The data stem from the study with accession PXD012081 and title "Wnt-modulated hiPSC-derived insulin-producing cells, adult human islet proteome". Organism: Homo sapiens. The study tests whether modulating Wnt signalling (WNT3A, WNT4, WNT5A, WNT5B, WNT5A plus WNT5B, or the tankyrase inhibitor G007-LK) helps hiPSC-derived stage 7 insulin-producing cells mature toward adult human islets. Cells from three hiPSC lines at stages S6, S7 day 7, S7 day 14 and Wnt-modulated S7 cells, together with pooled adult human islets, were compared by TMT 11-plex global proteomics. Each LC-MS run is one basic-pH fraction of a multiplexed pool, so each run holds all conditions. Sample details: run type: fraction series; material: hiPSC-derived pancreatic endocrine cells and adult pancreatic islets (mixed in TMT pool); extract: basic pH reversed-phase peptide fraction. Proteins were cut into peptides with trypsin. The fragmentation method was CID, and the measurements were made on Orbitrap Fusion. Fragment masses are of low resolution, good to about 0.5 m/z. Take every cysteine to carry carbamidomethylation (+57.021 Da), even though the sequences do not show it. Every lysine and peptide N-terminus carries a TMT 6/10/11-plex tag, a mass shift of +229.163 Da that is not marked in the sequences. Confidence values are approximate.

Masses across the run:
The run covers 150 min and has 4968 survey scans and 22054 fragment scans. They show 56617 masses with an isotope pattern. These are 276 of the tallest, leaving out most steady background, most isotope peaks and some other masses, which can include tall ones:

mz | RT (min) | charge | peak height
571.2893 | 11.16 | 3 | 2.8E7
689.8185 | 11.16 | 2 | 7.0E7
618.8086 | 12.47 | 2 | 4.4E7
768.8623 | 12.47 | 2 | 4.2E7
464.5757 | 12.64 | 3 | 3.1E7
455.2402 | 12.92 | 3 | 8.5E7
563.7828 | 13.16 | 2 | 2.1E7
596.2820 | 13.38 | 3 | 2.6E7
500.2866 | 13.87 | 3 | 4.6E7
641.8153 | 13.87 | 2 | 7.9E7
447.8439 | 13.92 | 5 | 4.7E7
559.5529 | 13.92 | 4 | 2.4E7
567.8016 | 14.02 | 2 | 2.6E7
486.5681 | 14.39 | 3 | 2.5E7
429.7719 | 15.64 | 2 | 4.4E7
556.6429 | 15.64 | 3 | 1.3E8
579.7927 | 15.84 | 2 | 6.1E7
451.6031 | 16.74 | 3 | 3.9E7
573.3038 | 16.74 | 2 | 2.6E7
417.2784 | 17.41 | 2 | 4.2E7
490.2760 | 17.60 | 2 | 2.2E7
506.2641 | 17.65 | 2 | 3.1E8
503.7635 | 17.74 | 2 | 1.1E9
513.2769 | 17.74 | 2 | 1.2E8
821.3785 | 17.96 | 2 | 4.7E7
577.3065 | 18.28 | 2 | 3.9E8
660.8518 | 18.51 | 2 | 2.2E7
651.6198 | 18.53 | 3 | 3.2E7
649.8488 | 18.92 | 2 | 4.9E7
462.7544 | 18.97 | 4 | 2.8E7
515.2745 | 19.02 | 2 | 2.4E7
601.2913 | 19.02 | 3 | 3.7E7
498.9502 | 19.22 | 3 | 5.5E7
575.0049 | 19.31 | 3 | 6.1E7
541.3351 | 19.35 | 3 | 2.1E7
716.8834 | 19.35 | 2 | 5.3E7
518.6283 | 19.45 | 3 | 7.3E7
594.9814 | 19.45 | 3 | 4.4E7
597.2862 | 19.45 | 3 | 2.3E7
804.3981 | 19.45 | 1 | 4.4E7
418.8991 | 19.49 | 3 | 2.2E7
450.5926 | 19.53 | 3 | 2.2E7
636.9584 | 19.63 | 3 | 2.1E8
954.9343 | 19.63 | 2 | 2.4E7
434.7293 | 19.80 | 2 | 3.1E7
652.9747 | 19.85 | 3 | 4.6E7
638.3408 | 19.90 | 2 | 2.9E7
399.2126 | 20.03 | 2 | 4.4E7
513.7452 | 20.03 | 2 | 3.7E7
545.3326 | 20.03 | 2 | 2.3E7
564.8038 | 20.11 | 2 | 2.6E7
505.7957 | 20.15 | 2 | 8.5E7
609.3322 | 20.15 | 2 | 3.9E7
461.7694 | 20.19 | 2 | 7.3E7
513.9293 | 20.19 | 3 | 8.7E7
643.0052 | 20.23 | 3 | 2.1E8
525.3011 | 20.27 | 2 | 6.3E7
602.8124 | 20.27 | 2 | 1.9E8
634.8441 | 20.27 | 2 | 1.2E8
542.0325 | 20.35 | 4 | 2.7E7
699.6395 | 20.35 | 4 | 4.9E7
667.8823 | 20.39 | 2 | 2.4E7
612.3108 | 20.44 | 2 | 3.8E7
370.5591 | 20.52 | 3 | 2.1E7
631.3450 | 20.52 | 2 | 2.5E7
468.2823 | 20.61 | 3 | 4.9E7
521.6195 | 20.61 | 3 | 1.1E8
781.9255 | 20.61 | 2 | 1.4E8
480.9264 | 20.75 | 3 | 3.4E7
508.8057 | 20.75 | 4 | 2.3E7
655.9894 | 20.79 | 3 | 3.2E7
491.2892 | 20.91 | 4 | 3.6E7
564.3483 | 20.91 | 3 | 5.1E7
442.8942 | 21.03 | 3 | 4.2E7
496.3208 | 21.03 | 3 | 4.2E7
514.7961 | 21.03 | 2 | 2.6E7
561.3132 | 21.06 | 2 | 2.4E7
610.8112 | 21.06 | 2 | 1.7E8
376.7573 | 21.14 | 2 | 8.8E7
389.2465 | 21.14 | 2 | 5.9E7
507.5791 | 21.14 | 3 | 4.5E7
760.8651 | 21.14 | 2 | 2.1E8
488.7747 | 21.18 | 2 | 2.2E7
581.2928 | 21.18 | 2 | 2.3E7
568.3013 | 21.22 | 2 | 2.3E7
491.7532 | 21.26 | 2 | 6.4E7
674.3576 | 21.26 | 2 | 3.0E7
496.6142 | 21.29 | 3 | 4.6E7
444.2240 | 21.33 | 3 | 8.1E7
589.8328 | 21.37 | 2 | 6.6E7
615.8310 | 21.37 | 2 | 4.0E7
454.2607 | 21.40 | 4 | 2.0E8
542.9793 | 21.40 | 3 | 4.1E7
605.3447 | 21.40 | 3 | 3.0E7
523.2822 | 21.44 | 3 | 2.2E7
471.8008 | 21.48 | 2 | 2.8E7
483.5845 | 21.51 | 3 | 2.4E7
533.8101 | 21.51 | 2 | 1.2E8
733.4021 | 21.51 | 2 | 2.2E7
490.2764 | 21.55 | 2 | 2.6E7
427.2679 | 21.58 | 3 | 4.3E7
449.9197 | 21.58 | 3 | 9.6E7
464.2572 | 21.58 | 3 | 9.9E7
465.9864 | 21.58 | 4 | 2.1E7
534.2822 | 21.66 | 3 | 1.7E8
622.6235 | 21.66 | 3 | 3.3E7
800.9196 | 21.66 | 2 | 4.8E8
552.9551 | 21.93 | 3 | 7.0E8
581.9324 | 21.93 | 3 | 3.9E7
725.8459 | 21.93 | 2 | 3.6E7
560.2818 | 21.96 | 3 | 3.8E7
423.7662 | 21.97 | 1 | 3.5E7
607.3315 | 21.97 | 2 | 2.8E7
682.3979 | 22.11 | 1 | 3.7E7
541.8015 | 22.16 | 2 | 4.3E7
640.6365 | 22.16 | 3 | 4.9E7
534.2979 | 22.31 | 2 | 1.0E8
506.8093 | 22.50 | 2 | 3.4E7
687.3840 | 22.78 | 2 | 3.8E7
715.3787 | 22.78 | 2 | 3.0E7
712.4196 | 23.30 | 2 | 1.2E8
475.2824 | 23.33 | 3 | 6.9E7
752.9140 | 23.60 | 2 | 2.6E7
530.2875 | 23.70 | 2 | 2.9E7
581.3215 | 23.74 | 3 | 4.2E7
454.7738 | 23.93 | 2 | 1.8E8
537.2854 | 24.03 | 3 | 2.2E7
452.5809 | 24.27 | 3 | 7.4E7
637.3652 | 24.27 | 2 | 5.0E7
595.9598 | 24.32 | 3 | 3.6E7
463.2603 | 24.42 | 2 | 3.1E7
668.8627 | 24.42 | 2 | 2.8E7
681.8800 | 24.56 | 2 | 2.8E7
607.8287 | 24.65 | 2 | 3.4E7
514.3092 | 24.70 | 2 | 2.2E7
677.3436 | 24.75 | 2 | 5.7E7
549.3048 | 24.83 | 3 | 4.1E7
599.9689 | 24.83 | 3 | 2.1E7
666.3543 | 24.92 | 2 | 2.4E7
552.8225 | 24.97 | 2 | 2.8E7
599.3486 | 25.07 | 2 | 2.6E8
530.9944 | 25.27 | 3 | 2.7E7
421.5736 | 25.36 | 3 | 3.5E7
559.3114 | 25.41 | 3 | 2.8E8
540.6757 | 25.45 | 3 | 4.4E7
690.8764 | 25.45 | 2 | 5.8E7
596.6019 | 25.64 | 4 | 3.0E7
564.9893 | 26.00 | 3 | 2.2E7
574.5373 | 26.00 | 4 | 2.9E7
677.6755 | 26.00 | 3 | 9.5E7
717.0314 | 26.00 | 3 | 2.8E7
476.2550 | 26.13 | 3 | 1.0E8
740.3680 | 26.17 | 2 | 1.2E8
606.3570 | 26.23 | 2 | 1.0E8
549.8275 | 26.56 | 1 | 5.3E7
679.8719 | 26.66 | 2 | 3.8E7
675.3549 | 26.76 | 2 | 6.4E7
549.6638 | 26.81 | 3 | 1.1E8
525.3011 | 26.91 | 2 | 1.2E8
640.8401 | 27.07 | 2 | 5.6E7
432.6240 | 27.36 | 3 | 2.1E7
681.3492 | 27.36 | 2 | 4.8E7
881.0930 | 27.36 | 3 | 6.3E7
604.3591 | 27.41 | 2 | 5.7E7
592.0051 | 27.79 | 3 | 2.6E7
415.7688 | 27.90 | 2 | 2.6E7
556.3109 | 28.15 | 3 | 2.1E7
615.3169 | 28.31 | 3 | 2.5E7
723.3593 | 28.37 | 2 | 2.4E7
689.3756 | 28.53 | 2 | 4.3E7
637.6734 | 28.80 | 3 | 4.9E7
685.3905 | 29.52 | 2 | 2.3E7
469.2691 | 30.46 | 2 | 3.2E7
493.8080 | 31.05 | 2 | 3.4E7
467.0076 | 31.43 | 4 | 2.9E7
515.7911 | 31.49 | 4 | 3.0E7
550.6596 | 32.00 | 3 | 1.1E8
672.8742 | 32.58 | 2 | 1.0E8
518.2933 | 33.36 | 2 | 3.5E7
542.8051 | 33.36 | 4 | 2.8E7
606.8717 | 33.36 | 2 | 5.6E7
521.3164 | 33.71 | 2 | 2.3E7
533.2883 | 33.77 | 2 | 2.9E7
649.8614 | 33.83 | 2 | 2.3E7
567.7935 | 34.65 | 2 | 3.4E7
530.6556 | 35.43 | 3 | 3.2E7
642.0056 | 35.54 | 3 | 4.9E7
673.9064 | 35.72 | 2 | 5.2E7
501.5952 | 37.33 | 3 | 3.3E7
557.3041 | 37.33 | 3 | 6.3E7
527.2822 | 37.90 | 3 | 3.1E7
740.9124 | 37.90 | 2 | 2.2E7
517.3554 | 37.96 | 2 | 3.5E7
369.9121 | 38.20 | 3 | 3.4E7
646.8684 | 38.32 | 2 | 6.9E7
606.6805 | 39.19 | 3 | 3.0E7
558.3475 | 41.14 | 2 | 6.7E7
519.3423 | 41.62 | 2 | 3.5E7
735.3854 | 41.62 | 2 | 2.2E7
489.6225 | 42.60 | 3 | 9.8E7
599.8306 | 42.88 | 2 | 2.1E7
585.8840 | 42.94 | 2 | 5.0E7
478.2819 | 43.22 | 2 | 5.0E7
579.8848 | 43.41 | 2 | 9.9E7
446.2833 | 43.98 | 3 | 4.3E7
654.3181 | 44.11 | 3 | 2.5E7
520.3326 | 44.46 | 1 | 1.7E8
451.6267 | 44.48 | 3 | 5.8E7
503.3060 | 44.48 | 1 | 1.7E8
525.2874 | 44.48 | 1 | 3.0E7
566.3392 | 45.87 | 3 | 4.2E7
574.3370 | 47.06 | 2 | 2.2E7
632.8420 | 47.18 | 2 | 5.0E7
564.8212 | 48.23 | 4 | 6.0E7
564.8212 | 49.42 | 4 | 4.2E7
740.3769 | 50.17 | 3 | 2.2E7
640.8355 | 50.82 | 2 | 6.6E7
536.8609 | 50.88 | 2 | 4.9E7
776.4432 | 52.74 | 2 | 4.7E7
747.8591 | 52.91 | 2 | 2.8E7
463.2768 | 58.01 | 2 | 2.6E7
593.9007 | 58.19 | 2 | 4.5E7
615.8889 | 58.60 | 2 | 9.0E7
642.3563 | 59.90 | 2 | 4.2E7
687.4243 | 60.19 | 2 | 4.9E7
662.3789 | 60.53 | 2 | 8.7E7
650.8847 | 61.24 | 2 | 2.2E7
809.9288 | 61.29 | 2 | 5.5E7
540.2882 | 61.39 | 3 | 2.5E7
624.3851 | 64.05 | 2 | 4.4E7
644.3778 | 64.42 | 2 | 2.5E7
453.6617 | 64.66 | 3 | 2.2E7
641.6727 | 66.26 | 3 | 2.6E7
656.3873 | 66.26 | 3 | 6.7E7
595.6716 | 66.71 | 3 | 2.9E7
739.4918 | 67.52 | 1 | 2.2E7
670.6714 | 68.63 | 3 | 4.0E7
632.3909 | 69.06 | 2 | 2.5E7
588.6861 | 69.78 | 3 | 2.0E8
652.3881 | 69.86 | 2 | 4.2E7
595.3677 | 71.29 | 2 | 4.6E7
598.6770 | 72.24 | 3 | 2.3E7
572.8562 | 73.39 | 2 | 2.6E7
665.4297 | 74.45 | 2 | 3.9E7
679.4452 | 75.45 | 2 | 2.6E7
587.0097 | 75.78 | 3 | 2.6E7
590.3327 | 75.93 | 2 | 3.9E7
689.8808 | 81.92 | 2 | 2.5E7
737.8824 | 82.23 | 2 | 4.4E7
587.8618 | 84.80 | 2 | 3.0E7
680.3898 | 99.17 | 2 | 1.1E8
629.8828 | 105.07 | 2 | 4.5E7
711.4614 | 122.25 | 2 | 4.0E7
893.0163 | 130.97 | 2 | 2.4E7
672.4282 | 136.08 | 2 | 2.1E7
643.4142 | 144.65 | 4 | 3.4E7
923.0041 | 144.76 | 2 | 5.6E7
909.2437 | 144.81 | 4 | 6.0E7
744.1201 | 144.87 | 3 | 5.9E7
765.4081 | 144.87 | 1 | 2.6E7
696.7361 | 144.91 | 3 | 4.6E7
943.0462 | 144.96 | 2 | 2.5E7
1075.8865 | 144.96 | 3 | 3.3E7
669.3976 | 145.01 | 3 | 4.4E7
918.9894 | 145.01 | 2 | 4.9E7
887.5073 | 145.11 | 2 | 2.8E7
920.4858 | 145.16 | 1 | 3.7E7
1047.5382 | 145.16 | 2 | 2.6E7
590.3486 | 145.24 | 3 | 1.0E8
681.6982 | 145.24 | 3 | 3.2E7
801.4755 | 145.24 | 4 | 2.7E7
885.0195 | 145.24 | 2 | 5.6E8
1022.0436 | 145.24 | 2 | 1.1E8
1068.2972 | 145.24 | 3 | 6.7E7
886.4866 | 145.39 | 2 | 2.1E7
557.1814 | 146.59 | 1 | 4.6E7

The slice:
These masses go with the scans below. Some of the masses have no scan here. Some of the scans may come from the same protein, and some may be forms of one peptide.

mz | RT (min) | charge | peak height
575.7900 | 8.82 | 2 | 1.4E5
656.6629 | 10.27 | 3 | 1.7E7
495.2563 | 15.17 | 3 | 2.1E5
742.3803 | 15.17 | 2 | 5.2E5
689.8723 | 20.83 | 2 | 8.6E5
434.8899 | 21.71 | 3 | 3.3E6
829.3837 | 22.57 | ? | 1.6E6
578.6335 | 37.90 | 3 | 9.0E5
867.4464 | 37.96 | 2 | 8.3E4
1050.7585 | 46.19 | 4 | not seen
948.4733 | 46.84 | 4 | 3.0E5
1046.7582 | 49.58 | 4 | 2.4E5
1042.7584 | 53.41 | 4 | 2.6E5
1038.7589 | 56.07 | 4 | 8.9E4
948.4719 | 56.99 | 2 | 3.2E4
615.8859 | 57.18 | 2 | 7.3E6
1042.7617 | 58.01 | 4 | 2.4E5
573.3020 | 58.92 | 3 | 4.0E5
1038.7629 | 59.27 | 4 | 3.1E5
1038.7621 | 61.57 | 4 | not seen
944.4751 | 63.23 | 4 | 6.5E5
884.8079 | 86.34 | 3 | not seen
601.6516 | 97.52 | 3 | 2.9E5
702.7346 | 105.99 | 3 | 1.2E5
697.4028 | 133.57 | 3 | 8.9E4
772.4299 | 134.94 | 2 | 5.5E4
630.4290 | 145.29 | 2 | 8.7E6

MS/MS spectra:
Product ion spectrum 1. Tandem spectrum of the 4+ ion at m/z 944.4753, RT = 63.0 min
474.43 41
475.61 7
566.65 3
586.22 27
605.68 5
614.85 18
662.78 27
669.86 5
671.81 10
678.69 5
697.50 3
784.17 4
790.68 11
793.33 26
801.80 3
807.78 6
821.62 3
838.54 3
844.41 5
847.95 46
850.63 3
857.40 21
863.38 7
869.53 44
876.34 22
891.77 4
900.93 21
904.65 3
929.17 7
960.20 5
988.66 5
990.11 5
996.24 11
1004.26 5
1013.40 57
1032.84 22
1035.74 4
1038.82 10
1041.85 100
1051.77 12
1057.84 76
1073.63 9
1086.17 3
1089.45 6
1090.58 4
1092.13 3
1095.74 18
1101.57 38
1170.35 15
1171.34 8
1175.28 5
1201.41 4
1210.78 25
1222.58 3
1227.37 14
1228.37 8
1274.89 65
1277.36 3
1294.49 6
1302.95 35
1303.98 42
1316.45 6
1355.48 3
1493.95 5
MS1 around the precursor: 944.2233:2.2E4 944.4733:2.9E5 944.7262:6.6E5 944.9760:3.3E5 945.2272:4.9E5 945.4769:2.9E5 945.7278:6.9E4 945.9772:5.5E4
Peptide call: GLP(ox)GTP(ox)GTDGP(ox)KGASGPAGP(ox)PGAQGPP(ox)GLQGMP(ox)GER
Probability: 0.45
Alternatives: GLP(ox)GTP(ox)GTDGP(ox)KGASGPAGPP(ox)GAQGP(ox)PGLQGMP(ox)GER (prob. 0.25)
Protein: Collagen alpha-1(II) chain (COL2A1, P02458), if the peptide is right
Peak labels under the best match: 1041.85 [b19^2], 1057.84 [b9], 1274.89 [y25^2 or b24^2], 1013.40 [b18^2], 474.43 [y4], 586.22 [y11^2], 793.33 [b12^2], 1210.78 [b23^2 or y12-NH3], 876.34 [y18^2], 857.40 [b14^2], 900.93 [b15^2], 790.68 [y7], 671.81 [b5], 1073.63 [y10], 929.17 [b16^2], 475.61 [y4 isotope], 988.66 [y21^2], 960.20 [y20^2], 1004.26 [b18-H2O^2], 678.69 [y13^2], 1175.28 [b22^2], 821.62 [b13^2]

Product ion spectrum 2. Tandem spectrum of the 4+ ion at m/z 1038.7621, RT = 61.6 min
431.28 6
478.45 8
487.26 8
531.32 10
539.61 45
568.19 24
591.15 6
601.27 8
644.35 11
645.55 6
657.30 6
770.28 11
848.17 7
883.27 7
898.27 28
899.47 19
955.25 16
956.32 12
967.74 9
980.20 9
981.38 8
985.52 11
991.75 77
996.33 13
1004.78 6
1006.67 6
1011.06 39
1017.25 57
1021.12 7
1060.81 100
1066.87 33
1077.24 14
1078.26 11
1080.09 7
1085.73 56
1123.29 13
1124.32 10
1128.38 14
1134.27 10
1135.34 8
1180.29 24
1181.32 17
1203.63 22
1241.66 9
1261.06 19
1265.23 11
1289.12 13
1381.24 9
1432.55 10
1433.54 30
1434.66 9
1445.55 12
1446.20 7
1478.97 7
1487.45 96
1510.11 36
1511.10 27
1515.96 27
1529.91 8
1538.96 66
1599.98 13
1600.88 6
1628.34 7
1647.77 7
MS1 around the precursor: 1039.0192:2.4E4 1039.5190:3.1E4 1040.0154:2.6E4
Peptide call: AGEP(ox)GLQGPAGPP(ox)GEKGEP(ox)GDDGPSGAEGPPGPQGLAGQR
Probability: 0.60
Protein: Collagen alpha-1(II) chain (COL2A1, P02458), if the peptide is right
Peak labels: 1060.81 [b18^2], 991.75 [y29^3], 1017.25 [y22^2], 1085.73 [y33^3], 1510.11 [b28^2], 898.27 [b7], 1180.29 [b11], 899.47 [b7 isotope], 1261.06 [b22^2], 1181.32 [b11 isotope], 955.25 [b8], 1077.24 [y11], 1289.12 [b23^2], 1123.29 [b10], 996.33 [b17^2], 1445.55 [b27^2], 956.32 [b8 isotope], 770.28 [b6], 1078.26 [y11 isotope], 1134.27 [y12], 1124.32 [b10 isotope], 1381.24 [b25^2 or y27^2], 967.74 [b16^2], 980.20 [y10], 1135.34 [y12 isotope], 487.26 [b3], 601.27 [y6], 883.27 [y9], 657.30 [b5]

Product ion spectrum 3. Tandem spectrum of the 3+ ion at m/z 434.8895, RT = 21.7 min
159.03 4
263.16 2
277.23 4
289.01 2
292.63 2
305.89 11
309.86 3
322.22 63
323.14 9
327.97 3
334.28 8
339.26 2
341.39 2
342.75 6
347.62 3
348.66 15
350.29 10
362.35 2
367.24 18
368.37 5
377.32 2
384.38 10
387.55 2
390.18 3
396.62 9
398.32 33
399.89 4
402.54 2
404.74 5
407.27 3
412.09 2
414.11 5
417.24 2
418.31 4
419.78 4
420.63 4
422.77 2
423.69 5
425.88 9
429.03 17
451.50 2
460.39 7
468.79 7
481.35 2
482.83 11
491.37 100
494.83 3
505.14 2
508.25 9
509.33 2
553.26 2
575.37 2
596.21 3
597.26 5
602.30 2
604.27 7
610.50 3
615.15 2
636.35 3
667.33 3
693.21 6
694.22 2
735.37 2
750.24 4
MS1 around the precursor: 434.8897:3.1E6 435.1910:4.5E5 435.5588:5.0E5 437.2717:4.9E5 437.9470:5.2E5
Peptide call: HWGGQADFR
Probability: 0.99
Protein: Integrator complex assembly factor BRAT1 (BRAT1, Q6PJG6)
Peak labels: 491.37 [b7^2], 322.22 [y2], 398.32 [b5^2], 367.24 [b1], 429.03 [prec-H2O^3], 305.89 [b3^2], 508.25 [y4], 334.28 [b4^2], 468.79 [y8^2], 693.21 [y6], 368.37 [b1 isotope], 159.03 [W immonium], 750.24 [y7], 636.35 [y5], 667.33 [b4], 553.26 [b2], 694.22 [y6 isotope], 509.33 [y4 isotope]

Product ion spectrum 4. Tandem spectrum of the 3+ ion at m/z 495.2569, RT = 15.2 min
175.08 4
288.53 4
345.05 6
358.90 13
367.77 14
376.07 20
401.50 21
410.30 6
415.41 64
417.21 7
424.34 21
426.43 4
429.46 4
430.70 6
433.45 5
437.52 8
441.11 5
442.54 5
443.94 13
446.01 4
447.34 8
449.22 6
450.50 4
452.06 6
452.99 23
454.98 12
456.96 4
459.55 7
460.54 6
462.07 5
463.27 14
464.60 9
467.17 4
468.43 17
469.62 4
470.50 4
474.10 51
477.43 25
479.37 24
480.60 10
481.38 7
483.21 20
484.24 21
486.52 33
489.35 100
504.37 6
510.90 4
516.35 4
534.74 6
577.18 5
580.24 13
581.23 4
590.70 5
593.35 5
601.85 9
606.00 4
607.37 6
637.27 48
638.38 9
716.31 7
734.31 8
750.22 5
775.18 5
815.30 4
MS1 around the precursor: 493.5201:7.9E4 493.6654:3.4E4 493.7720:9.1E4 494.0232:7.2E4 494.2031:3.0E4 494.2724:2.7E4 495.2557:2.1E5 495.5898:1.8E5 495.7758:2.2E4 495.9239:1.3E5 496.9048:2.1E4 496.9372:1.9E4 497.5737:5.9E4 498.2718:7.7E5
Peptide call: QAM(ox)GTIGYNQR
Probability: 0.99
Protein: DNA-directed RNA polymerase III subunit RPC2 (POLR3B, Q9NW08)
Peak labels: 489.35 [prec-H2O^3], 415.41 [b6-H2O^2], 637.27 [y5], 452.99 [b7^2], 424.34 [b6^2], 376.07 [y6^2], 367.77 [b5^2], 580.24 [y4], 358.90 [b5-H2O^2], 443.94 [b7-H2O^2], 454.98 [y8^2], 638.38 [y5 isotope], 734.31 [b5], 417.21 [y3], 426.43 [y7^2], 581.23 [y4 isotope], 175.08 [y1]

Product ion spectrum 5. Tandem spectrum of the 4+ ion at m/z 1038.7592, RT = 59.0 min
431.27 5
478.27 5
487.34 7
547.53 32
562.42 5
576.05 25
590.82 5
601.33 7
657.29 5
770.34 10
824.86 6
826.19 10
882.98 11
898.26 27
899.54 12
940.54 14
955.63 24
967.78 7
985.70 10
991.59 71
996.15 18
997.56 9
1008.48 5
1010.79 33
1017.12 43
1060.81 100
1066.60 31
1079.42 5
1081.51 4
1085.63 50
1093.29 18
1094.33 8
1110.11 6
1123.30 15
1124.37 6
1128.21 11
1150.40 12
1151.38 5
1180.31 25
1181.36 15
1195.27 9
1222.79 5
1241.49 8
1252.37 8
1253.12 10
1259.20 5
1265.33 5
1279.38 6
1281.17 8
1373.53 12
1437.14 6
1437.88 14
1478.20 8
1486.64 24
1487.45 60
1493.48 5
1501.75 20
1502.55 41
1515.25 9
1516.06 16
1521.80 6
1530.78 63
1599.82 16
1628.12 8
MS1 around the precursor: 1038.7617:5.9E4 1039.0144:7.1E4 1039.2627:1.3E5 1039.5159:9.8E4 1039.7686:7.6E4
Peptide call: AGEP(ox)GLQGPAGPP(ox)GEKGEPGDDGPSGAEGPP(ox)GPQGLAGQR
Probability: 0.60
Protein: Collagen alpha-1(II) chain (COL2A1, P02458), if the peptide is right
Peak labels: 991.59 [y29^3], 1085.63 [y33^3], 1017.12 [y22^2], 547.53 [y11^2], 1066.60 [y32^3], 898.26 [b7], 1180.31 [b11], 1486.64 [y29^2], 1501.75 [b28^2], 996.15 [y10], 1093.29 [y11], 1181.36 [b11 isotope], 1123.30 [b10], 1437.88 [y28^2], 1373.53 [b13-NH3 or b25^2], 1150.40 [y12], 1128.21 [y34^3 or b20-H2O^2], 770.34 [b6], 826.19 [y8], 1195.27 [b21^2], 1515.25 [y30^2], 1628.12 [y33^2], 1281.17 [b23^2], 1252.37 [b22^2], 1094.33 [y11 isotope], 601.33 [y6], 1437.14 [b27^2], 1124.37 [b10 isotope], 824.86 [y18^2], 1110.11 [y24^2], 1279.38 [y13], 657.29 [b5], 1151.38 [y12 isotope], 1081.51 [y23^2]

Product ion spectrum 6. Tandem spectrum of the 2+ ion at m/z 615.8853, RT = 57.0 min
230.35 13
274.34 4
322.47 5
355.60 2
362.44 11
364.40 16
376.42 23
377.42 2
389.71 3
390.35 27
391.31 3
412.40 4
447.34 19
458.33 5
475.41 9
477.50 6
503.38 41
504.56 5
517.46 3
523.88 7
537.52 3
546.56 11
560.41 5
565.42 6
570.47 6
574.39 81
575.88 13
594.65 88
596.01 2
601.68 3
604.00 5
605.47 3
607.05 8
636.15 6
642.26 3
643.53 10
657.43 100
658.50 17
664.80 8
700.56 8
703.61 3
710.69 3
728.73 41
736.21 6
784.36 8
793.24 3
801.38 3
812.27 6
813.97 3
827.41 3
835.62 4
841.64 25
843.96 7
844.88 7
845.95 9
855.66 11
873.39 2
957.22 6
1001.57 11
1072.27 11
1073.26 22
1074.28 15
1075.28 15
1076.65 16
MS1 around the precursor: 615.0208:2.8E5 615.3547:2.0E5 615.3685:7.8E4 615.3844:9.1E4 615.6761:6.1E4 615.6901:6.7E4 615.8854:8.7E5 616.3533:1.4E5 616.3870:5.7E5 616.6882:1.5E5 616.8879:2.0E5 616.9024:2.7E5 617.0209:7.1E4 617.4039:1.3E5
Peptide call: SAWPLAK
Probability: 0.65
Protein: Cyclic nucleotide-gated channel alpha-3 (CNGA3, Q16281), if the peptide is right
Peak labels: 657.43 [y4], 574.39 [b3], 376.42 [y1], 447.34 [y2], 658.50 [y4 isotope], 855.66 [b6], 546.56 [a3], 607.05 [prec-H2O^2], 784.36 [b5], 560.41 [y3], 377.42 [y1 isotope]

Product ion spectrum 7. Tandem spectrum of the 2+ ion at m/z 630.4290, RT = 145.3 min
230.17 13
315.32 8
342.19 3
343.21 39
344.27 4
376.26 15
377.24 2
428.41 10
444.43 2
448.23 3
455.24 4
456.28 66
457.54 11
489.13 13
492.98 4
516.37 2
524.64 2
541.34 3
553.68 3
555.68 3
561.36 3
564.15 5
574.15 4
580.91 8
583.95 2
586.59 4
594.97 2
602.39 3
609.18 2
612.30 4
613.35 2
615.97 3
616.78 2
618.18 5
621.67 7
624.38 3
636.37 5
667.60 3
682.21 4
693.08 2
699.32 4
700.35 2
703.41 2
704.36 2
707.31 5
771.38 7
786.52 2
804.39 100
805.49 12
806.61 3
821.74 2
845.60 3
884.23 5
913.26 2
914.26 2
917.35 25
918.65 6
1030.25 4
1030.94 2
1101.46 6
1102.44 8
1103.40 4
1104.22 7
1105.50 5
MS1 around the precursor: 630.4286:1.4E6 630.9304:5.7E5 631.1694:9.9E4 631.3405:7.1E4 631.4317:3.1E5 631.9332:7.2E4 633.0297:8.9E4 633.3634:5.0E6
Peptide call: LLPAFLK
Probability: 0.99
Protein: DNA-directed RNA polymerase III subunit RPC2 (POLR3B, Q9NW08)
Peak labels: 804.39 [y5], 456.28 [b2], 343.21 [b1], 917.35 [y6], 376.26 [y1], 489.13 [y2], 805.49 [y5 isotope], 428.41 [a2], 315.32 [a1], 771.38 [b5], 636.37 [y3], 707.31 [y4], 624.38 [b4], 377.24 [y1 isotope]

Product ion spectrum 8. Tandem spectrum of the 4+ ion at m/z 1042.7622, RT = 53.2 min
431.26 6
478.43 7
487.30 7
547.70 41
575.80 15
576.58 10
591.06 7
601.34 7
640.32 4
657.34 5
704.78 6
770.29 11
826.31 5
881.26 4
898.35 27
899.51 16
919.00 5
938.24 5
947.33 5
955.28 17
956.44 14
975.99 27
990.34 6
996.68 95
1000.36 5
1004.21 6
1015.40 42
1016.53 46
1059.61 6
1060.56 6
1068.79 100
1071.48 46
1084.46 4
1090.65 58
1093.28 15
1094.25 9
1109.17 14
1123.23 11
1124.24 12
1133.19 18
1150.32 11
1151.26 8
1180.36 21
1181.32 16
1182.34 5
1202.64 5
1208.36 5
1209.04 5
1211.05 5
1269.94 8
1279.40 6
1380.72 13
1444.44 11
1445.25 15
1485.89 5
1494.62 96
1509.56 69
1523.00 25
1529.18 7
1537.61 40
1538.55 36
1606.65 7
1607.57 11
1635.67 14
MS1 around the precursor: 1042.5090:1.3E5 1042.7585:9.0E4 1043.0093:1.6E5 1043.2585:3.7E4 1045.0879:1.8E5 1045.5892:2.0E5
Peptide call: AGEP(ox)GLQGPAGPP(ox)GEKGEP(ox)GDDGPSGAEGPP(ox)GPQGLAGQR
Probability: 0.20
Alternatives: AGEP(ox)GLQGPAGP(ox)P(ox)GEKGEPGDDGPSGAEGPP(ox)GPQGLAGQR (prob. 0.05)
Protein: Collagen alpha-1(II) chain (COL2A1, P02458), if the peptide is right
Peak labels under the best match: 1494.62 [y16 or y29^2], 996.68 [y29^3 or y10], 1509.56 [b28^2], 1090.65 [y33^3], 547.70 [y11^2], 898.35 [b7], 1523.00 [y30^2], 1180.36 [b11], 955.28 [b8], 1181.32 [b11 isotope], 899.51 [b7 isotope], 575.80 [y12^2], 1445.25 [b27^2], 1093.28 [y11], 1635.67 [y33^2], 1380.72 [y27-H2O^2 or b25^2], 770.29 [b6], 1607.57 [y32^2], 1123.23 [b10], 1150.32 [y12], 1094.25 [y11 isotope], 1151.26 [y12 isotope], 487.30 [b3], 1529.18 [b29-H2O^2], 601.34 [y6], 1060.56 [b18^2], 1279.40 [y13], 431.26 [y4], 657.34 [b5], 826.31 [y8], 938.24 [b8-NH3], 640.32 [y13^2], 881.26 [b7-NH3]

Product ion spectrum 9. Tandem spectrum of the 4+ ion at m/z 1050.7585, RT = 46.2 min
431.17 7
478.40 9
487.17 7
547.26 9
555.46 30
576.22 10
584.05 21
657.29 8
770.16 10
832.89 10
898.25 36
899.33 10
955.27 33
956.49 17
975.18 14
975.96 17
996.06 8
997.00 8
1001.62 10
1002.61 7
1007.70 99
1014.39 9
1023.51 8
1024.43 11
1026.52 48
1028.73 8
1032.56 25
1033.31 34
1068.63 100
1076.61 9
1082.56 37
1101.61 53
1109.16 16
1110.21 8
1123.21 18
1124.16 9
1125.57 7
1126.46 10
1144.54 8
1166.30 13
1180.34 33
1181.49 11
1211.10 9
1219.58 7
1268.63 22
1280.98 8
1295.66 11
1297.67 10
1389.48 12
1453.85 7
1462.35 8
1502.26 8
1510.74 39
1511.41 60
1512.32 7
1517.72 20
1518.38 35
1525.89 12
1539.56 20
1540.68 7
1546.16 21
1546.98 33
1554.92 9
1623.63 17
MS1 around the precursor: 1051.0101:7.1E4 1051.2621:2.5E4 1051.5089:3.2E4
Peptide call: AGEP(ox)GLQGPAGP(ox)P(ox)GEKGEP(ox)GDDGPSGAEGPP(ox)GP(ox)QGLAGQR
Probability: 0.40
Alternatives: AGEP(ox)GLQGPAGP(ox)P(ox)GEKGEP(ox)GDDGPSGAEGP(ox)P(ox)GPQGLAGQR (prob. 0.25)
Protein: Collagen alpha-1(II) chain (COL2A1, P02458), if the peptide is right
Peak labels under the best match: 1068.63 [b18^2], 1007.70 [y29^3], 1101.61 [y33^3], 1026.52 [y30^3], 1510.74 [y29^2 or y16], 1082.56 [y32^3], 898.25 [b7], 1033.31 [y22^2], 955.27 [b8], 1180.34 [b11], 555.46 [y11^2], 1268.63 [b22^2], 1546.16 [b29^2], 584.05 [y6-NH3 or y12^2], 1517.72 [b28^2], 1539.56 [y30^2], 1123.21 [b10], 1623.63 [y32^2], 1109.16 [y11], 975.18 [b16^2], 1166.30 [y12], 1389.48 [b13-NH3 or b25^2], 1181.49 [b11 isotope], 1295.66 [y13 or y25-H2O^2], 1126.46 [y24^2], 832.89 [y18^2], 770.16 [b6], 1124.16 [b10 isotope], 1211.10 [b21^2], 1144.54 [b20-H2O^2], 657.29 [b5], 1110.21 [y11 isotope], 431.17 [y4], 1453.85 [y28^2], 487.17 [b3]

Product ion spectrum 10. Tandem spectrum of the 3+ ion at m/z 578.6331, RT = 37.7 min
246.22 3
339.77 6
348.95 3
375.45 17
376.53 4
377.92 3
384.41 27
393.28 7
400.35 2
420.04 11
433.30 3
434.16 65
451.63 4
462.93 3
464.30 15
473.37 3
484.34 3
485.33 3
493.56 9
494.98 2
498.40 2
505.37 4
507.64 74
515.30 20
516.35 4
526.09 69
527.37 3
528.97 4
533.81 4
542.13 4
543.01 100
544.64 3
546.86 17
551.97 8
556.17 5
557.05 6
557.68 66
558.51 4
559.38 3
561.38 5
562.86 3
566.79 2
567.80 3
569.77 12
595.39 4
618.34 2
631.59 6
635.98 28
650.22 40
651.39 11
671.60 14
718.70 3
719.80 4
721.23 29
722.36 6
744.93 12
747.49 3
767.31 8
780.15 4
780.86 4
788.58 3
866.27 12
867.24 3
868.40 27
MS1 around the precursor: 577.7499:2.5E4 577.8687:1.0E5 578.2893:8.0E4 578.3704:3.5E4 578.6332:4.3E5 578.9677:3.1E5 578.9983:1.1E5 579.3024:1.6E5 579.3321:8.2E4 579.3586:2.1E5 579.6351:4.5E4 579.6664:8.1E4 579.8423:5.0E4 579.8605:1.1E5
Peptide call: HEVTAVFAADAM(ox)AR
Probability: 0.99
Protein: 2-hydroxyacyl-CoA lyase 2 (ILVBL, A1L0T0)
Peak labels: 543.01 [b8^2], 507.64 [b7^2], 650.22 [y6], 721.23 [y7], 635.98 [b10^2], 868.40 [y8], 384.41 [b5^2], 464.30 [y4], 671.60 [b11^2], 866.27 [b6], 744.93 [b12^2], 651.39 [y6 isotope], 767.31 [b5], 722.36 [y7 isotope], 595.39 [b3], 246.22 [y2], 484.34 [y9^2], 867.24 [b6 isotope]

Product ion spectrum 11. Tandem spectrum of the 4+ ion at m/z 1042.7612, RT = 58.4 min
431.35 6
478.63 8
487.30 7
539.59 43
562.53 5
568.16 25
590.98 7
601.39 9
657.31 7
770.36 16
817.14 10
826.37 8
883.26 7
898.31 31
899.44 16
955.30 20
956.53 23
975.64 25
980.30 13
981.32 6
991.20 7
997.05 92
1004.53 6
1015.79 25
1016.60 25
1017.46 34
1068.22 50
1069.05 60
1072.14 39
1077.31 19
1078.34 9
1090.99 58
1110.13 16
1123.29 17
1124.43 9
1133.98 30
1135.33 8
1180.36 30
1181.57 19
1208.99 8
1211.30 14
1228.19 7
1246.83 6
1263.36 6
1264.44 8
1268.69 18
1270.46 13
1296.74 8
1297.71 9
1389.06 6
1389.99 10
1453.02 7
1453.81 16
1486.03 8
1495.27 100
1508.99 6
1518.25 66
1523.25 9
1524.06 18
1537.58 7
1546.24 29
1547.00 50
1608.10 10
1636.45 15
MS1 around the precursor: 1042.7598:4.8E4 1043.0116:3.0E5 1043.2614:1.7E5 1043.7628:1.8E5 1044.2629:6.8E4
Peptide call: AGEP(ox)GLQGPAGP(ox)P(ox)GEKGEP(ox)GDDGPSGAEGPPGPQGLAGQR
Probability: 0.70
Protein: Collagen alpha-1(II) chain (COL2A1, P02458), if the peptide is right
Peak labels: 997.05 [y29^3], 1090.99 [y33^3], 1068.22 [b18^2], 539.59 [y11^2], 1017.46 [y22^2], 898.31 [b7], 1180.36 [b11], 1546.24 [b29^2], 975.64 [b16^2], 1015.79 [y30^3], 955.30 [b8], 1077.31 [y11], 1268.69 [b22^2], 1123.29 [b10], 899.44 [b7 isotope], 1110.13 [y24^2], 1211.30 [b21^2], 980.30 [y10], 1523.25 [y30^2], 1078.34 [y11 isotope], 1124.43 [b10 isotope], 1296.74 [b23^2], 826.37 [y8], 657.31 [b5], 1453.02 [b27^2], 883.26 [y9], 981.32 [y10 isotope], 1263.36 [y13], 1389.06 [b25^2]

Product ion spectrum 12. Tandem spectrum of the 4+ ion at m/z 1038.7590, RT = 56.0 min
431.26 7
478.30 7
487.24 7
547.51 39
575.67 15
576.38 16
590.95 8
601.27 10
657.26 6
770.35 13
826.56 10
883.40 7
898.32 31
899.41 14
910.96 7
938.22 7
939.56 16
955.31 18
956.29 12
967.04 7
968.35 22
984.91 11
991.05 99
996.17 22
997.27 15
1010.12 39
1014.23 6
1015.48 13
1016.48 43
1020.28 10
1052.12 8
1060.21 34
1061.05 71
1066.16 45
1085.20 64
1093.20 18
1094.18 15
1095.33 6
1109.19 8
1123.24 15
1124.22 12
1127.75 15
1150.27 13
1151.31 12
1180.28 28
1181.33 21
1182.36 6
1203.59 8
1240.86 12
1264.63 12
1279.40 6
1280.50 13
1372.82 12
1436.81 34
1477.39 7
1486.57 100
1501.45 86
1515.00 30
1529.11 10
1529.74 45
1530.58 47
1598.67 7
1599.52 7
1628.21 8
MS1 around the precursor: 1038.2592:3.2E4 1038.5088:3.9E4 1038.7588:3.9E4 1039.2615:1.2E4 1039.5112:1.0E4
Peptide call: AGEP(ox)GLQGPAGPP(ox)GEKGEPGDDGPSGAEGPP(ox)GPQGLAGQR
Probability: 0.50
Alternatives: AGEP(ox)GLQGPAGPPGEKGEP(ox)GDDGPSGAEGPP(ox)GPQGLAGQR (prob. 0.15)
Protein: Collagen alpha-1(II) chain (COL2A1, P02458), if the peptide is right
Peak labels under the best match: 1486.57 [y29^2], 1501.45 [b28^2], 1085.20 [y33^3], 1530.58 [b29^2], 1016.48 [y22^2], 1436.81 [b27^2], 1060.21 [b18^2], 898.32 [b7], 1515.00 [y30^2], 1180.28 [b11], 968.35 [y21^2], 996.17 [y10], 1181.33 [b11 isotope], 955.31 [b8], 1093.20 [y11], 939.56 [y20^2], 575.67 [y12^2], 1123.24 [b10], 1094.18 [y11 isotope], 997.27 [y10 isotope], 899.41 [b7 isotope], 770.35 [b6], 1150.27 [y12], 1124.22 [b10 isotope], 956.29 [b8 isotope], 601.27 [y6], 1052.12 [b9], 883.40 [y9], 938.22 [b8-NH3], 1279.40 [y13], 657.26 [b5]

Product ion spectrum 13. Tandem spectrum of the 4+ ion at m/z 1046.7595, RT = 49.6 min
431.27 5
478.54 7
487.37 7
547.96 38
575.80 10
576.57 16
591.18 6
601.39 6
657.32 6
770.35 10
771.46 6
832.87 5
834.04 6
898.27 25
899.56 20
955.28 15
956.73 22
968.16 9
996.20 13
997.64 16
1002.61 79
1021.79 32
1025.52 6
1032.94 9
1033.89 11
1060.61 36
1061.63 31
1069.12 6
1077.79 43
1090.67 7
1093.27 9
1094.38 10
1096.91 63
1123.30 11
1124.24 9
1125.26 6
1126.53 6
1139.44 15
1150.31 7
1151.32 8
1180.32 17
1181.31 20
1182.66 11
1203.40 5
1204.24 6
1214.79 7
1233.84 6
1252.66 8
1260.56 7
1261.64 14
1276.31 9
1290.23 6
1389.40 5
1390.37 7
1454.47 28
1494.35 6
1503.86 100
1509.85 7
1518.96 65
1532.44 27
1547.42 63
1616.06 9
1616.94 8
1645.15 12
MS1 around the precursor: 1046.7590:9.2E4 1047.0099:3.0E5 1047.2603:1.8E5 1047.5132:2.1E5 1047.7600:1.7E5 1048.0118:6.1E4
Peptide call: AGEP(ox)GLQGPAGPP(ox)GEKGEP(ox)GDDGP(ox)SGAEGPP(ox)GPQGLAGQR
Probability: 0.40
Alternatives: AGEP(ox)GLQGPAGPP(ox)GEKGEP(ox)GDDGP(ox)SGAEGPPGP(ox)QGLAGQR (prob. 0.15); AGEP(ox)GLQGPAGPP(ox)GEKGEP(ox)GDDGPSGAEGPP(ox)GP(ox)QGLAGQR (prob. 0.05)
Protein: Collagen alpha-1(II) chain (COL2A1, P02458), if the peptide is right
Peak labels under the best match: 1060.61 [b18^2], 1454.47 [y28^2], 898.27 [b7], 1180.32 [b11], 955.28 [b8], 996.20 [y10], 1123.30 [b10], 575.80 [y12^2], 1276.31 [y38^3], 1124.24 [b10 isotope], 1093.27 [y11], 1032.94 [y22^2], 1260.56 [b22^2], 1150.31 [y12], 1494.35 [y16], 832.87 [y18^2], 1203.40 [b21^2]

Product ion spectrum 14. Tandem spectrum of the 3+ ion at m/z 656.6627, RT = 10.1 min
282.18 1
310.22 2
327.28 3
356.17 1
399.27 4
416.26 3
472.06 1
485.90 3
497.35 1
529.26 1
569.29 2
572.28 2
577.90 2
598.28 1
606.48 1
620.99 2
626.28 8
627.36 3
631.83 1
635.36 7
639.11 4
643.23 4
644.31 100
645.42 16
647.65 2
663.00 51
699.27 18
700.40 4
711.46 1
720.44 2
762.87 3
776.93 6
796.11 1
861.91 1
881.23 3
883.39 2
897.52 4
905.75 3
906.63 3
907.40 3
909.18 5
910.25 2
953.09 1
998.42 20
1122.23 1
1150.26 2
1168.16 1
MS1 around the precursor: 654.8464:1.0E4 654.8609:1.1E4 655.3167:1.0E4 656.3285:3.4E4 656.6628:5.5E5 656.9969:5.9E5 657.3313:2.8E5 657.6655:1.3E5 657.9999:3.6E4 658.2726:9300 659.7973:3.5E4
Peptide call: GANGDP(ox)GRP(ox)GEP(ox)GLP(ox)GAR
Probability: 0.75
Protein: Collagen alpha-1(II) chain (COL2A1, P02458), if the peptide is right
Peak labels: 644.31 [b5], 663.00 [y13^2], 998.42 [y10], 699.27 [y7], 645.42 [b5 isotope], 635.36 [b11^2], 776.93 [b14^2], 897.52 [b17^2], 700.40 [y7 isotope], 416.26 [y4], 485.90 [b8^2]

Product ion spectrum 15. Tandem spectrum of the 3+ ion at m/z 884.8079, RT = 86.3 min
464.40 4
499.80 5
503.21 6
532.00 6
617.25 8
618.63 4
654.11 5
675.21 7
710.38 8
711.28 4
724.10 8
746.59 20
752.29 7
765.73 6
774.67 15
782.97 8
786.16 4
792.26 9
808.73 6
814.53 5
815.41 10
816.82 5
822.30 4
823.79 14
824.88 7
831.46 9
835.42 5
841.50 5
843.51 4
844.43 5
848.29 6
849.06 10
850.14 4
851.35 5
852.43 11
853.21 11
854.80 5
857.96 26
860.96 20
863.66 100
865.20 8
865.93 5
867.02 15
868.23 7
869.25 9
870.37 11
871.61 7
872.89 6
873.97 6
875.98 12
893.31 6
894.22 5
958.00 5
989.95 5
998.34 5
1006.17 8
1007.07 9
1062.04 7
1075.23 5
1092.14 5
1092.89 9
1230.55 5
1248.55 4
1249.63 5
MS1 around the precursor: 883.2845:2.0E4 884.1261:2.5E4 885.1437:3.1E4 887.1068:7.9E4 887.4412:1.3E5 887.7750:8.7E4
Peptide call: KM(ox)QEAPESATVIFAGDTNLR
Probability: 0.99
Protein: Tyrosyl-DNA phosphodiesterase 2 (TDP2, O95551)
Peak labels: 774.67 [b10^2], 823.79 [b11^2], 815.41 [b11-NH3^2 or b11-H2O^2], 831.46 [y16^2], 724.10 [b9^2], 675.21 [y6], 893.31 [y8], 503.21 [y4], 844.43 [b3-H2O]

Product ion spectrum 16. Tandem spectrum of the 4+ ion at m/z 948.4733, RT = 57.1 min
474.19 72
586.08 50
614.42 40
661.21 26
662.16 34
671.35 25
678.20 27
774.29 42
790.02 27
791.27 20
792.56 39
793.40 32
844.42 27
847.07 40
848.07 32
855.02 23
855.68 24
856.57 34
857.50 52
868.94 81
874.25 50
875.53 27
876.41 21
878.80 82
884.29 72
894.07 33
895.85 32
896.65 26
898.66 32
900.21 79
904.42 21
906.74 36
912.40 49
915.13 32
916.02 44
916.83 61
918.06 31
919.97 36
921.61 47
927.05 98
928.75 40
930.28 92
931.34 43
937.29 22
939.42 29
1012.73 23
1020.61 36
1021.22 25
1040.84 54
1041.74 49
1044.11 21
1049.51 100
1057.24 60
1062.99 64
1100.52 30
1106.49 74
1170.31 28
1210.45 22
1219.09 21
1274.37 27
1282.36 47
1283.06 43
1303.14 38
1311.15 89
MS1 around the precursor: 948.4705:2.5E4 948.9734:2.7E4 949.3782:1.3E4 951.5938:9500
Peptide call: unknown

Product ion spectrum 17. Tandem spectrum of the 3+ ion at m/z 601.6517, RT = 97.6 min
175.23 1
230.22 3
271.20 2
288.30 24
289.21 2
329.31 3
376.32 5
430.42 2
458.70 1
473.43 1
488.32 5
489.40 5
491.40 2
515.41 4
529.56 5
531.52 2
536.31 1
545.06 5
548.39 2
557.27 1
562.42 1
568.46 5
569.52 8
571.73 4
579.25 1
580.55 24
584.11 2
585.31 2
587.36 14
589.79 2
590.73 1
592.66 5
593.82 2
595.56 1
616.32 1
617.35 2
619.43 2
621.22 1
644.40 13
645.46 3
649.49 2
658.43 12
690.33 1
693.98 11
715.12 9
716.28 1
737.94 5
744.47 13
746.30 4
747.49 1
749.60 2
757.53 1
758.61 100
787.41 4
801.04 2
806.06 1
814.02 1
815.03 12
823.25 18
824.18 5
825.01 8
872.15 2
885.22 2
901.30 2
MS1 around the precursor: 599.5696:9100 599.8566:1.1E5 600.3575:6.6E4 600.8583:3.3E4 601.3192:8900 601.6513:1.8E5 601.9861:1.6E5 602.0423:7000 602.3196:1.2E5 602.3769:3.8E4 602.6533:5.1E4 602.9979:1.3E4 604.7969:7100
Peptide call: VWEAWREEAELR
Probability: 0.99
Protein: Threonine--tRNA ligase, mitochondrial (TARS2, Q9BW92)
Peak labels: 758.61 [b10^2], 580.55 [y9^2], 288.30 [y2], 644.40 [b3], 658.43 [b8^2], 815.03 [b11^2], 693.98 [b9^2], 737.94 [y11^2], 529.56 [b6^2], 545.06 [y8^2], 488.32 [y4], 746.30 [y6], 515.41 [b2], 329.31 [b1], 645.46 [b3 isotope], 617.35 [y5], 747.49 [y6 isotope]

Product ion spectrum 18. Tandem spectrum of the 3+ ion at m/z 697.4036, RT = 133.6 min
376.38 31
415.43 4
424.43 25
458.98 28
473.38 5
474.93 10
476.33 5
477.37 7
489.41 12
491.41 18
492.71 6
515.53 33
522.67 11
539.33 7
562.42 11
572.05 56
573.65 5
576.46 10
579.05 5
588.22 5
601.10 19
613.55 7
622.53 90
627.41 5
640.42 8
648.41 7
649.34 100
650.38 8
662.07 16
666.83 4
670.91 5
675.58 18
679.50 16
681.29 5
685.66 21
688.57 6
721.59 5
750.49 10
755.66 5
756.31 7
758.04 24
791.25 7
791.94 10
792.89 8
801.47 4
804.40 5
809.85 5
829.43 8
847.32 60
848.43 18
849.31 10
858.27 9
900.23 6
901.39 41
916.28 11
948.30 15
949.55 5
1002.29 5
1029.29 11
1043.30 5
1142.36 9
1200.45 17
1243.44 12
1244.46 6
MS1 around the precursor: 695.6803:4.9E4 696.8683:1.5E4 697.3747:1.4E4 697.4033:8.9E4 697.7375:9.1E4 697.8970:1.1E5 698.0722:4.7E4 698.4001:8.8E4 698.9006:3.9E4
Peptide call: MVLGSQALLTPTSADK
Probability: 0.99
Protein: 2-hydroxyacyl-CoA lyase 2 (ILVBL, A1L0T0)
Peak labels: 649.34 [y4], 622.53 [b10^2], 847.32 [y6], 572.05 [b9^2], 515.53 [b8^2], 376.38 [y1], 424.43 [y6^2], 848.43 [y6 isotope], 491.41 [y2], 948.30 [y7], 1243.44 [b10], 1029.29 [b8], 916.28 [b7], 474.93 [y7^2], 750.49 [y5 or y13-H2O^2], 858.27 [b15^2], 1142.36 [b9], 650.38 [y4 isotope], 829.43 [y6-H2O], 1244.46 [b10 isotope], 670.91 [b11^2]

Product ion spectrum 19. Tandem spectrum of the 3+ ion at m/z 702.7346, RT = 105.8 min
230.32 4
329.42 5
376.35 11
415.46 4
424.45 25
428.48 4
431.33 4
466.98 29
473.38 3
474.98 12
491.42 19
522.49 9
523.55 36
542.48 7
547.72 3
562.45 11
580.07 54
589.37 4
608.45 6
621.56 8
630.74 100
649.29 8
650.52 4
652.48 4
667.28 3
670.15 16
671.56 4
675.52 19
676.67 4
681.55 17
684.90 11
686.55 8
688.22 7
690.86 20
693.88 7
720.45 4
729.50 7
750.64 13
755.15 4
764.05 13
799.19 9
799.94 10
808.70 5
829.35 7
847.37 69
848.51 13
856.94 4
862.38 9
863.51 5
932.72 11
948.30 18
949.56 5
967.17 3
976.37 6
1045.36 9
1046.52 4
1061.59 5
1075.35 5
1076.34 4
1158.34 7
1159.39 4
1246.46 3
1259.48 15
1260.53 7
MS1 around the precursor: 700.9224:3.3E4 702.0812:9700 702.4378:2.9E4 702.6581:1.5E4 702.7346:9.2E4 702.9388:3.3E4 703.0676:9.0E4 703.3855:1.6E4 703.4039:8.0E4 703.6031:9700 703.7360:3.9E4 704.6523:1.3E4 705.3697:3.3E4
Against scan 18, the neutral mass is about 15.99 Da heavier. Recurring here: scan 18's y1, y2, y4, y6, y6^2 and y7^2. Shifted by that mass, divided by the ion's charge: scan 18's b7 to 932.72, b8^2 to 523.55, b9^2 to 580.07, b10^2 to 630.74.
Peptide call: M(ox)VLGSQALLTPTSADK
Probability: 0.99
Protein: 2-hydroxyacyl-CoA lyase 2 (ILVBL, A1L0T0)
Peak labels: 630.74 [b10^2], 847.37 [y6], 580.07 [b9^2], 523.55 [b8^2], 466.98 [b7^2], 424.45 [y6^2], 491.42 [y2], 670.15 [b11-H2O^2], 848.51 [y6 isotope], 750.64 [y5 or y13-H2O^2], 764.05 [b13-H2O^2], 474.98 [y7^2], 562.45 [y3], 376.35 [y1], 932.72 [b7], 522.49 [y8-H2O^2], 649.29 [y4], 621.56 [b10-H2O^2], 729.50 [b12^2], 808.70 [b14^2], 1061.59 [y8], 589.37 [b3], 720.45 [b12-H2O^2], 473.38 [y2-H2O]

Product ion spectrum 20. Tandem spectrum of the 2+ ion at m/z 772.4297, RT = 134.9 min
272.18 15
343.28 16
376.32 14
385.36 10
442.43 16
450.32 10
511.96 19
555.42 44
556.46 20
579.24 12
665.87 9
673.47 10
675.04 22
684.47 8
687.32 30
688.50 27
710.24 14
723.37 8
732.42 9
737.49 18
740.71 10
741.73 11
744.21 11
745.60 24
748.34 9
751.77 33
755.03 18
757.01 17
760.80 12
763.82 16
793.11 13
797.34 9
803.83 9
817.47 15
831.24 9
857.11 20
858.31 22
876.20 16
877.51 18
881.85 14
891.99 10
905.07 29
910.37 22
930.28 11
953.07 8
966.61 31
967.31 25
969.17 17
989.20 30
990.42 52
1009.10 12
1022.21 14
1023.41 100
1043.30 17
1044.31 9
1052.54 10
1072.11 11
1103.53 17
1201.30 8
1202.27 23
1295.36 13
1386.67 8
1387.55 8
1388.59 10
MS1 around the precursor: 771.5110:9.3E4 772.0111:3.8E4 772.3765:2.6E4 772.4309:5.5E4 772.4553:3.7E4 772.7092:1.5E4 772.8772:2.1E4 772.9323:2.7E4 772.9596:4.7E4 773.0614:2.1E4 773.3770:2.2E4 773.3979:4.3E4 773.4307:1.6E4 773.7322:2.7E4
Peptide call: unassigned

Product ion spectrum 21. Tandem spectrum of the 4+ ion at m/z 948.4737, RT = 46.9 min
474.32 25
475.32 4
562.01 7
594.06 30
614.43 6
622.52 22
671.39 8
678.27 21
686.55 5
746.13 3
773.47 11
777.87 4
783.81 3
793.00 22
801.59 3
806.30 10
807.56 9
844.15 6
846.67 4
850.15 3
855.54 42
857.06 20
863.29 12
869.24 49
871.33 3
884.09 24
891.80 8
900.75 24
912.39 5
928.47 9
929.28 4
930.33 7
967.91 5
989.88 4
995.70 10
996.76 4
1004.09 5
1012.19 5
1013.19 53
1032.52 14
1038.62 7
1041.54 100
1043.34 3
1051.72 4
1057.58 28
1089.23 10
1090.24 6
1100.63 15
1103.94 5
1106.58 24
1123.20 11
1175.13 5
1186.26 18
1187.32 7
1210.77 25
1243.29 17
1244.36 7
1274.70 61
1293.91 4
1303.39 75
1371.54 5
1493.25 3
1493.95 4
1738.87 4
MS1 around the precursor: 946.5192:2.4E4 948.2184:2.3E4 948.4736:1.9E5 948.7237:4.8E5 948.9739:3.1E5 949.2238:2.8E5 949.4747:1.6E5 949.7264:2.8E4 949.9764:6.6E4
Peptide call: GLP(ox)GTP(ox)GTDGP(ox)KGASGPAGPP(ox)GAQGPP(ox)GLQGM(ox)P(ox)GER
Probability: 0.35
Protein: Collagen alpha-1(II) chain (COL2A1, P02458), if the peptide is right
Peak labels: 1041.54 [b19^2], 1303.39 [b25^2], 1274.70 [b24^2], 1013.19 [b18^2], 855.54 [y25^3 or y17^2], 594.06 [y11^2], 1057.58 [b9], 1210.77 [b23^2], 474.32 [y4], 884.09 [y18^2], 900.75 [b15^2], 622.52 [y12^2], 793.00 [b12^2], 678.27 [y6], 857.06 [b14^2], 1186.26 [y11], 1243.29 [y12], 1032.52 [b19-H2O^2], 1089.23 [y10], 806.30 [y7], 671.39 [b5], 1187.32 [y11 isotope], 1244.36 [y12 isotope], 1103.94 [y24^2], 1004.09 [b18-H2O^2], 967.91 [y20^2], 1175.13 [b22^2], 1371.54 [y13], 475.32 [y4 isotope], 1493.25 [b29^2]

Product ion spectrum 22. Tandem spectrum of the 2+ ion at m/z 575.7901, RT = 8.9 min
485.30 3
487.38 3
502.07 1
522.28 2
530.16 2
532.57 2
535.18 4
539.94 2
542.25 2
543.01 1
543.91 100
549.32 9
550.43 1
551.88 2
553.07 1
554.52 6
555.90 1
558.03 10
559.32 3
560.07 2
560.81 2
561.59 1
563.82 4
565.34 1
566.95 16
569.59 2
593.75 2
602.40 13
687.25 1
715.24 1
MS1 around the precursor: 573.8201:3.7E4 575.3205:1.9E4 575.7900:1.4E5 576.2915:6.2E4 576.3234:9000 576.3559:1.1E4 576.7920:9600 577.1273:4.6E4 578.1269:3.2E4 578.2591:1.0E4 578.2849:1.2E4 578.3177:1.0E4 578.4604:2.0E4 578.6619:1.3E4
Peptide call: QEDIM(ox)NR
Probability: 0.98
Protein: Nuclear pore complex protein Nup88 (NUP88, Q99567)
Peak labels: 566.95 [prec-H2O^2], 602.40 [b3], 549.32 [y4], 487.38 [b2], 550.43 [y4 isotope]

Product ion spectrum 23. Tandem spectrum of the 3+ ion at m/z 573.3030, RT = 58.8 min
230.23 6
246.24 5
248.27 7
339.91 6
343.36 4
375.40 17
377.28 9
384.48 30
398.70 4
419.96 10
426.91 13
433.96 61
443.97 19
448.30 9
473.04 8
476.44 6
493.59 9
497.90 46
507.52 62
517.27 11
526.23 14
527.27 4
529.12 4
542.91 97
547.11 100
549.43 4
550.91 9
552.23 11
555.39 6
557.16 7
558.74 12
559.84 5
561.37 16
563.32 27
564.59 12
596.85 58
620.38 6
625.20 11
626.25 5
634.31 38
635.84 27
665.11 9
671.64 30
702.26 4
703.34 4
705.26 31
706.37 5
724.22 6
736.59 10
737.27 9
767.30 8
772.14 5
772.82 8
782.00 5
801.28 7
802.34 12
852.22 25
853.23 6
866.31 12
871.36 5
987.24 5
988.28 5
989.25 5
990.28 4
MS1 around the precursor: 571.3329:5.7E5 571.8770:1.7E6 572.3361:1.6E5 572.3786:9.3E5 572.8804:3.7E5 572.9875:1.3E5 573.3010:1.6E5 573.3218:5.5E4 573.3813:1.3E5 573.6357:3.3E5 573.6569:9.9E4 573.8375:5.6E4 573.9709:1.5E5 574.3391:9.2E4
Against scan 10, the neutral mass is about 15.99 Da lighter. Recurring here: scan 10's b5, b5^2, b6, b7^2, b8^2, b10^2, b11^2 and y2. Shifted by that mass, divided by the ion's charge: that scan's b12^2 to 737.27, y4 to 448.30, y6 to 634.31, y7 to 705.26, y8 to 852.22.
Peptide call: HEVTAVFAADAMAR
Probability: 0.99
Protein: 2-hydroxyacyl-CoA lyase 2 (ILVBL, A1L0T0)
Peak labels: 542.91 [b8^2], 507.52 [b7^2], 433.96 [b6^2], 634.31 [y6], 705.26 [y7], 384.48 [b5^2], 671.64 [b11^2], 563.32 [y5], 635.84 [b10^2], 852.22 [y8], 426.91 [y8^2], 866.31 [b6], 737.27 [b12^2], 377.28 [y3], 448.30 [y4], 767.30 [b5], 772.82 [b13^2], 853.23 [y8 isotope], 476.44 [y9^2], 246.24 [y2], 706.37 [y7 isotope]

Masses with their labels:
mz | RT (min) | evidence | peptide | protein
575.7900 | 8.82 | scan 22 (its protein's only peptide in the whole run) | QEDIM(ox)NR | NUP88 (rests on one peptide)
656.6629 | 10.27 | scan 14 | GANGDP(ox)GRP(ox)GEP(ox)GLP(ox)GAR (uncertain) | COL2A1, if the peptide is right
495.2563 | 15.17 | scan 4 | QAM(ox)GTIGYNQR | POLR3B
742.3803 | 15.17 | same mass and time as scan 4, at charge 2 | QAM(ox)GTIGYNQR | POLR3B
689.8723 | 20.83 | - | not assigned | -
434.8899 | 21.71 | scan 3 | HWGGQADFR | BRAT1
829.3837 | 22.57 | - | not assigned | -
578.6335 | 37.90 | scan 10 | HEVTAVFAADAM(ox)AR | ILVBL
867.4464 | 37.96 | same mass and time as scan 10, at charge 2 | HEVTAVFAADAM(ox)AR | ILVBL
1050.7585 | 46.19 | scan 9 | AGEP(ox)GLQGPAGP(ox)P(ox)GEKGEP(ox)GDDGPSGAEGPP(ox)GP(ox)QGLAGQR (only a guess) | COL2A1, if the peptide is right
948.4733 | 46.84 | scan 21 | GLP(ox)GTP(ox)GTDGP(ox)KGASGPAGPP(ox)GAQGPP(ox)GLQGM(ox)P(ox)GER (only a guess) | COL2A1, if the peptide is right
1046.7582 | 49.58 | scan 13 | AGEP(ox)GLQGPAGPP(ox)GEKGEP(ox)GDDGP(ox)SGAEGPP(ox)GPQGLAGQR (only a guess) | COL2A1, if the peptide is right
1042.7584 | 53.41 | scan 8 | AGEP(ox)GLQGPAGPP(ox)GEKGEP(ox)GDDGPSGAEGPP(ox)GPQGLAGQR (only a guess) | COL2A1, if the peptide is right
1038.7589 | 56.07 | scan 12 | AGEP(ox)GLQGPAGPP(ox)GEKGEPGDDGPSGAEGPP(ox)GPQGLAGQR (only a guess) | COL2A1, if the peptide is right
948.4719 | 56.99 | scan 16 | not assigned | -
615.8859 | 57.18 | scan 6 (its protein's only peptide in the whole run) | SAWPLAK (uncertain) | CNGA3, if the peptide is right (rests on one peptide)
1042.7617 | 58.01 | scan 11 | AGEP(ox)GLQGPAGP(ox)P(ox)GEKGEP(ox)GDDGPSGAEGPPGPQGLAGQR (uncertain) | COL2A1, if the peptide is right
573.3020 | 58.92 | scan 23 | HEVTAVFAADAMAR | ILVBL
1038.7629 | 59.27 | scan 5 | AGEP(ox)GLQGPAGPP(ox)GEKGEPGDDGPSGAEGPP(ox)GPQGLAGQR (uncertain) | COL2A1, if the peptide is right
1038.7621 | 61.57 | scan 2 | AGEP(ox)GLQGPAGPP(ox)GEKGEP(ox)GDDGPSGAEGPPGPQGLAGQR (uncertain) | COL2A1, if the peptide is right
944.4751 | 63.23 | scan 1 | GLP(ox)GTP(ox)GTDGP(ox)KGASGPAGP(ox)PGAQGPP(ox)GLQGMP(ox)GER (only a guess) | COL2A1, if the peptide is right
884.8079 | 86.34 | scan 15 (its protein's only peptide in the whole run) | KM(ox)QEAPESATVIFAGDTNLR | TDP2 (rests on one peptide)
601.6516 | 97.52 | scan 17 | VWEAWREEAELR | TARS2
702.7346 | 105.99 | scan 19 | M(ox)VLGSQALLTPTSADK | ILVBL
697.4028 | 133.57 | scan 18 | MVLGSQALLTPTSADK | ILVBL
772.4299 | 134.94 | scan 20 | not assigned | -
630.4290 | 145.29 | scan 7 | LLPAFLK | POLR3B

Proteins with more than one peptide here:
- Scans 4 and 7: 2 peptides of DNA-directed RNA polymerase III subunit RPC2 (POLR3B, Q9NW08). These scans cover residues 29-35 and 692-702 of its 1133 residues.
- Scans 10, 18, 19 and 23: 2 peptides of 2-hydroxyacyl-CoA lyase 2 (ILVBL, A1L0T0). These scans cover residues 97-110 and 288-303 of its 632 residues.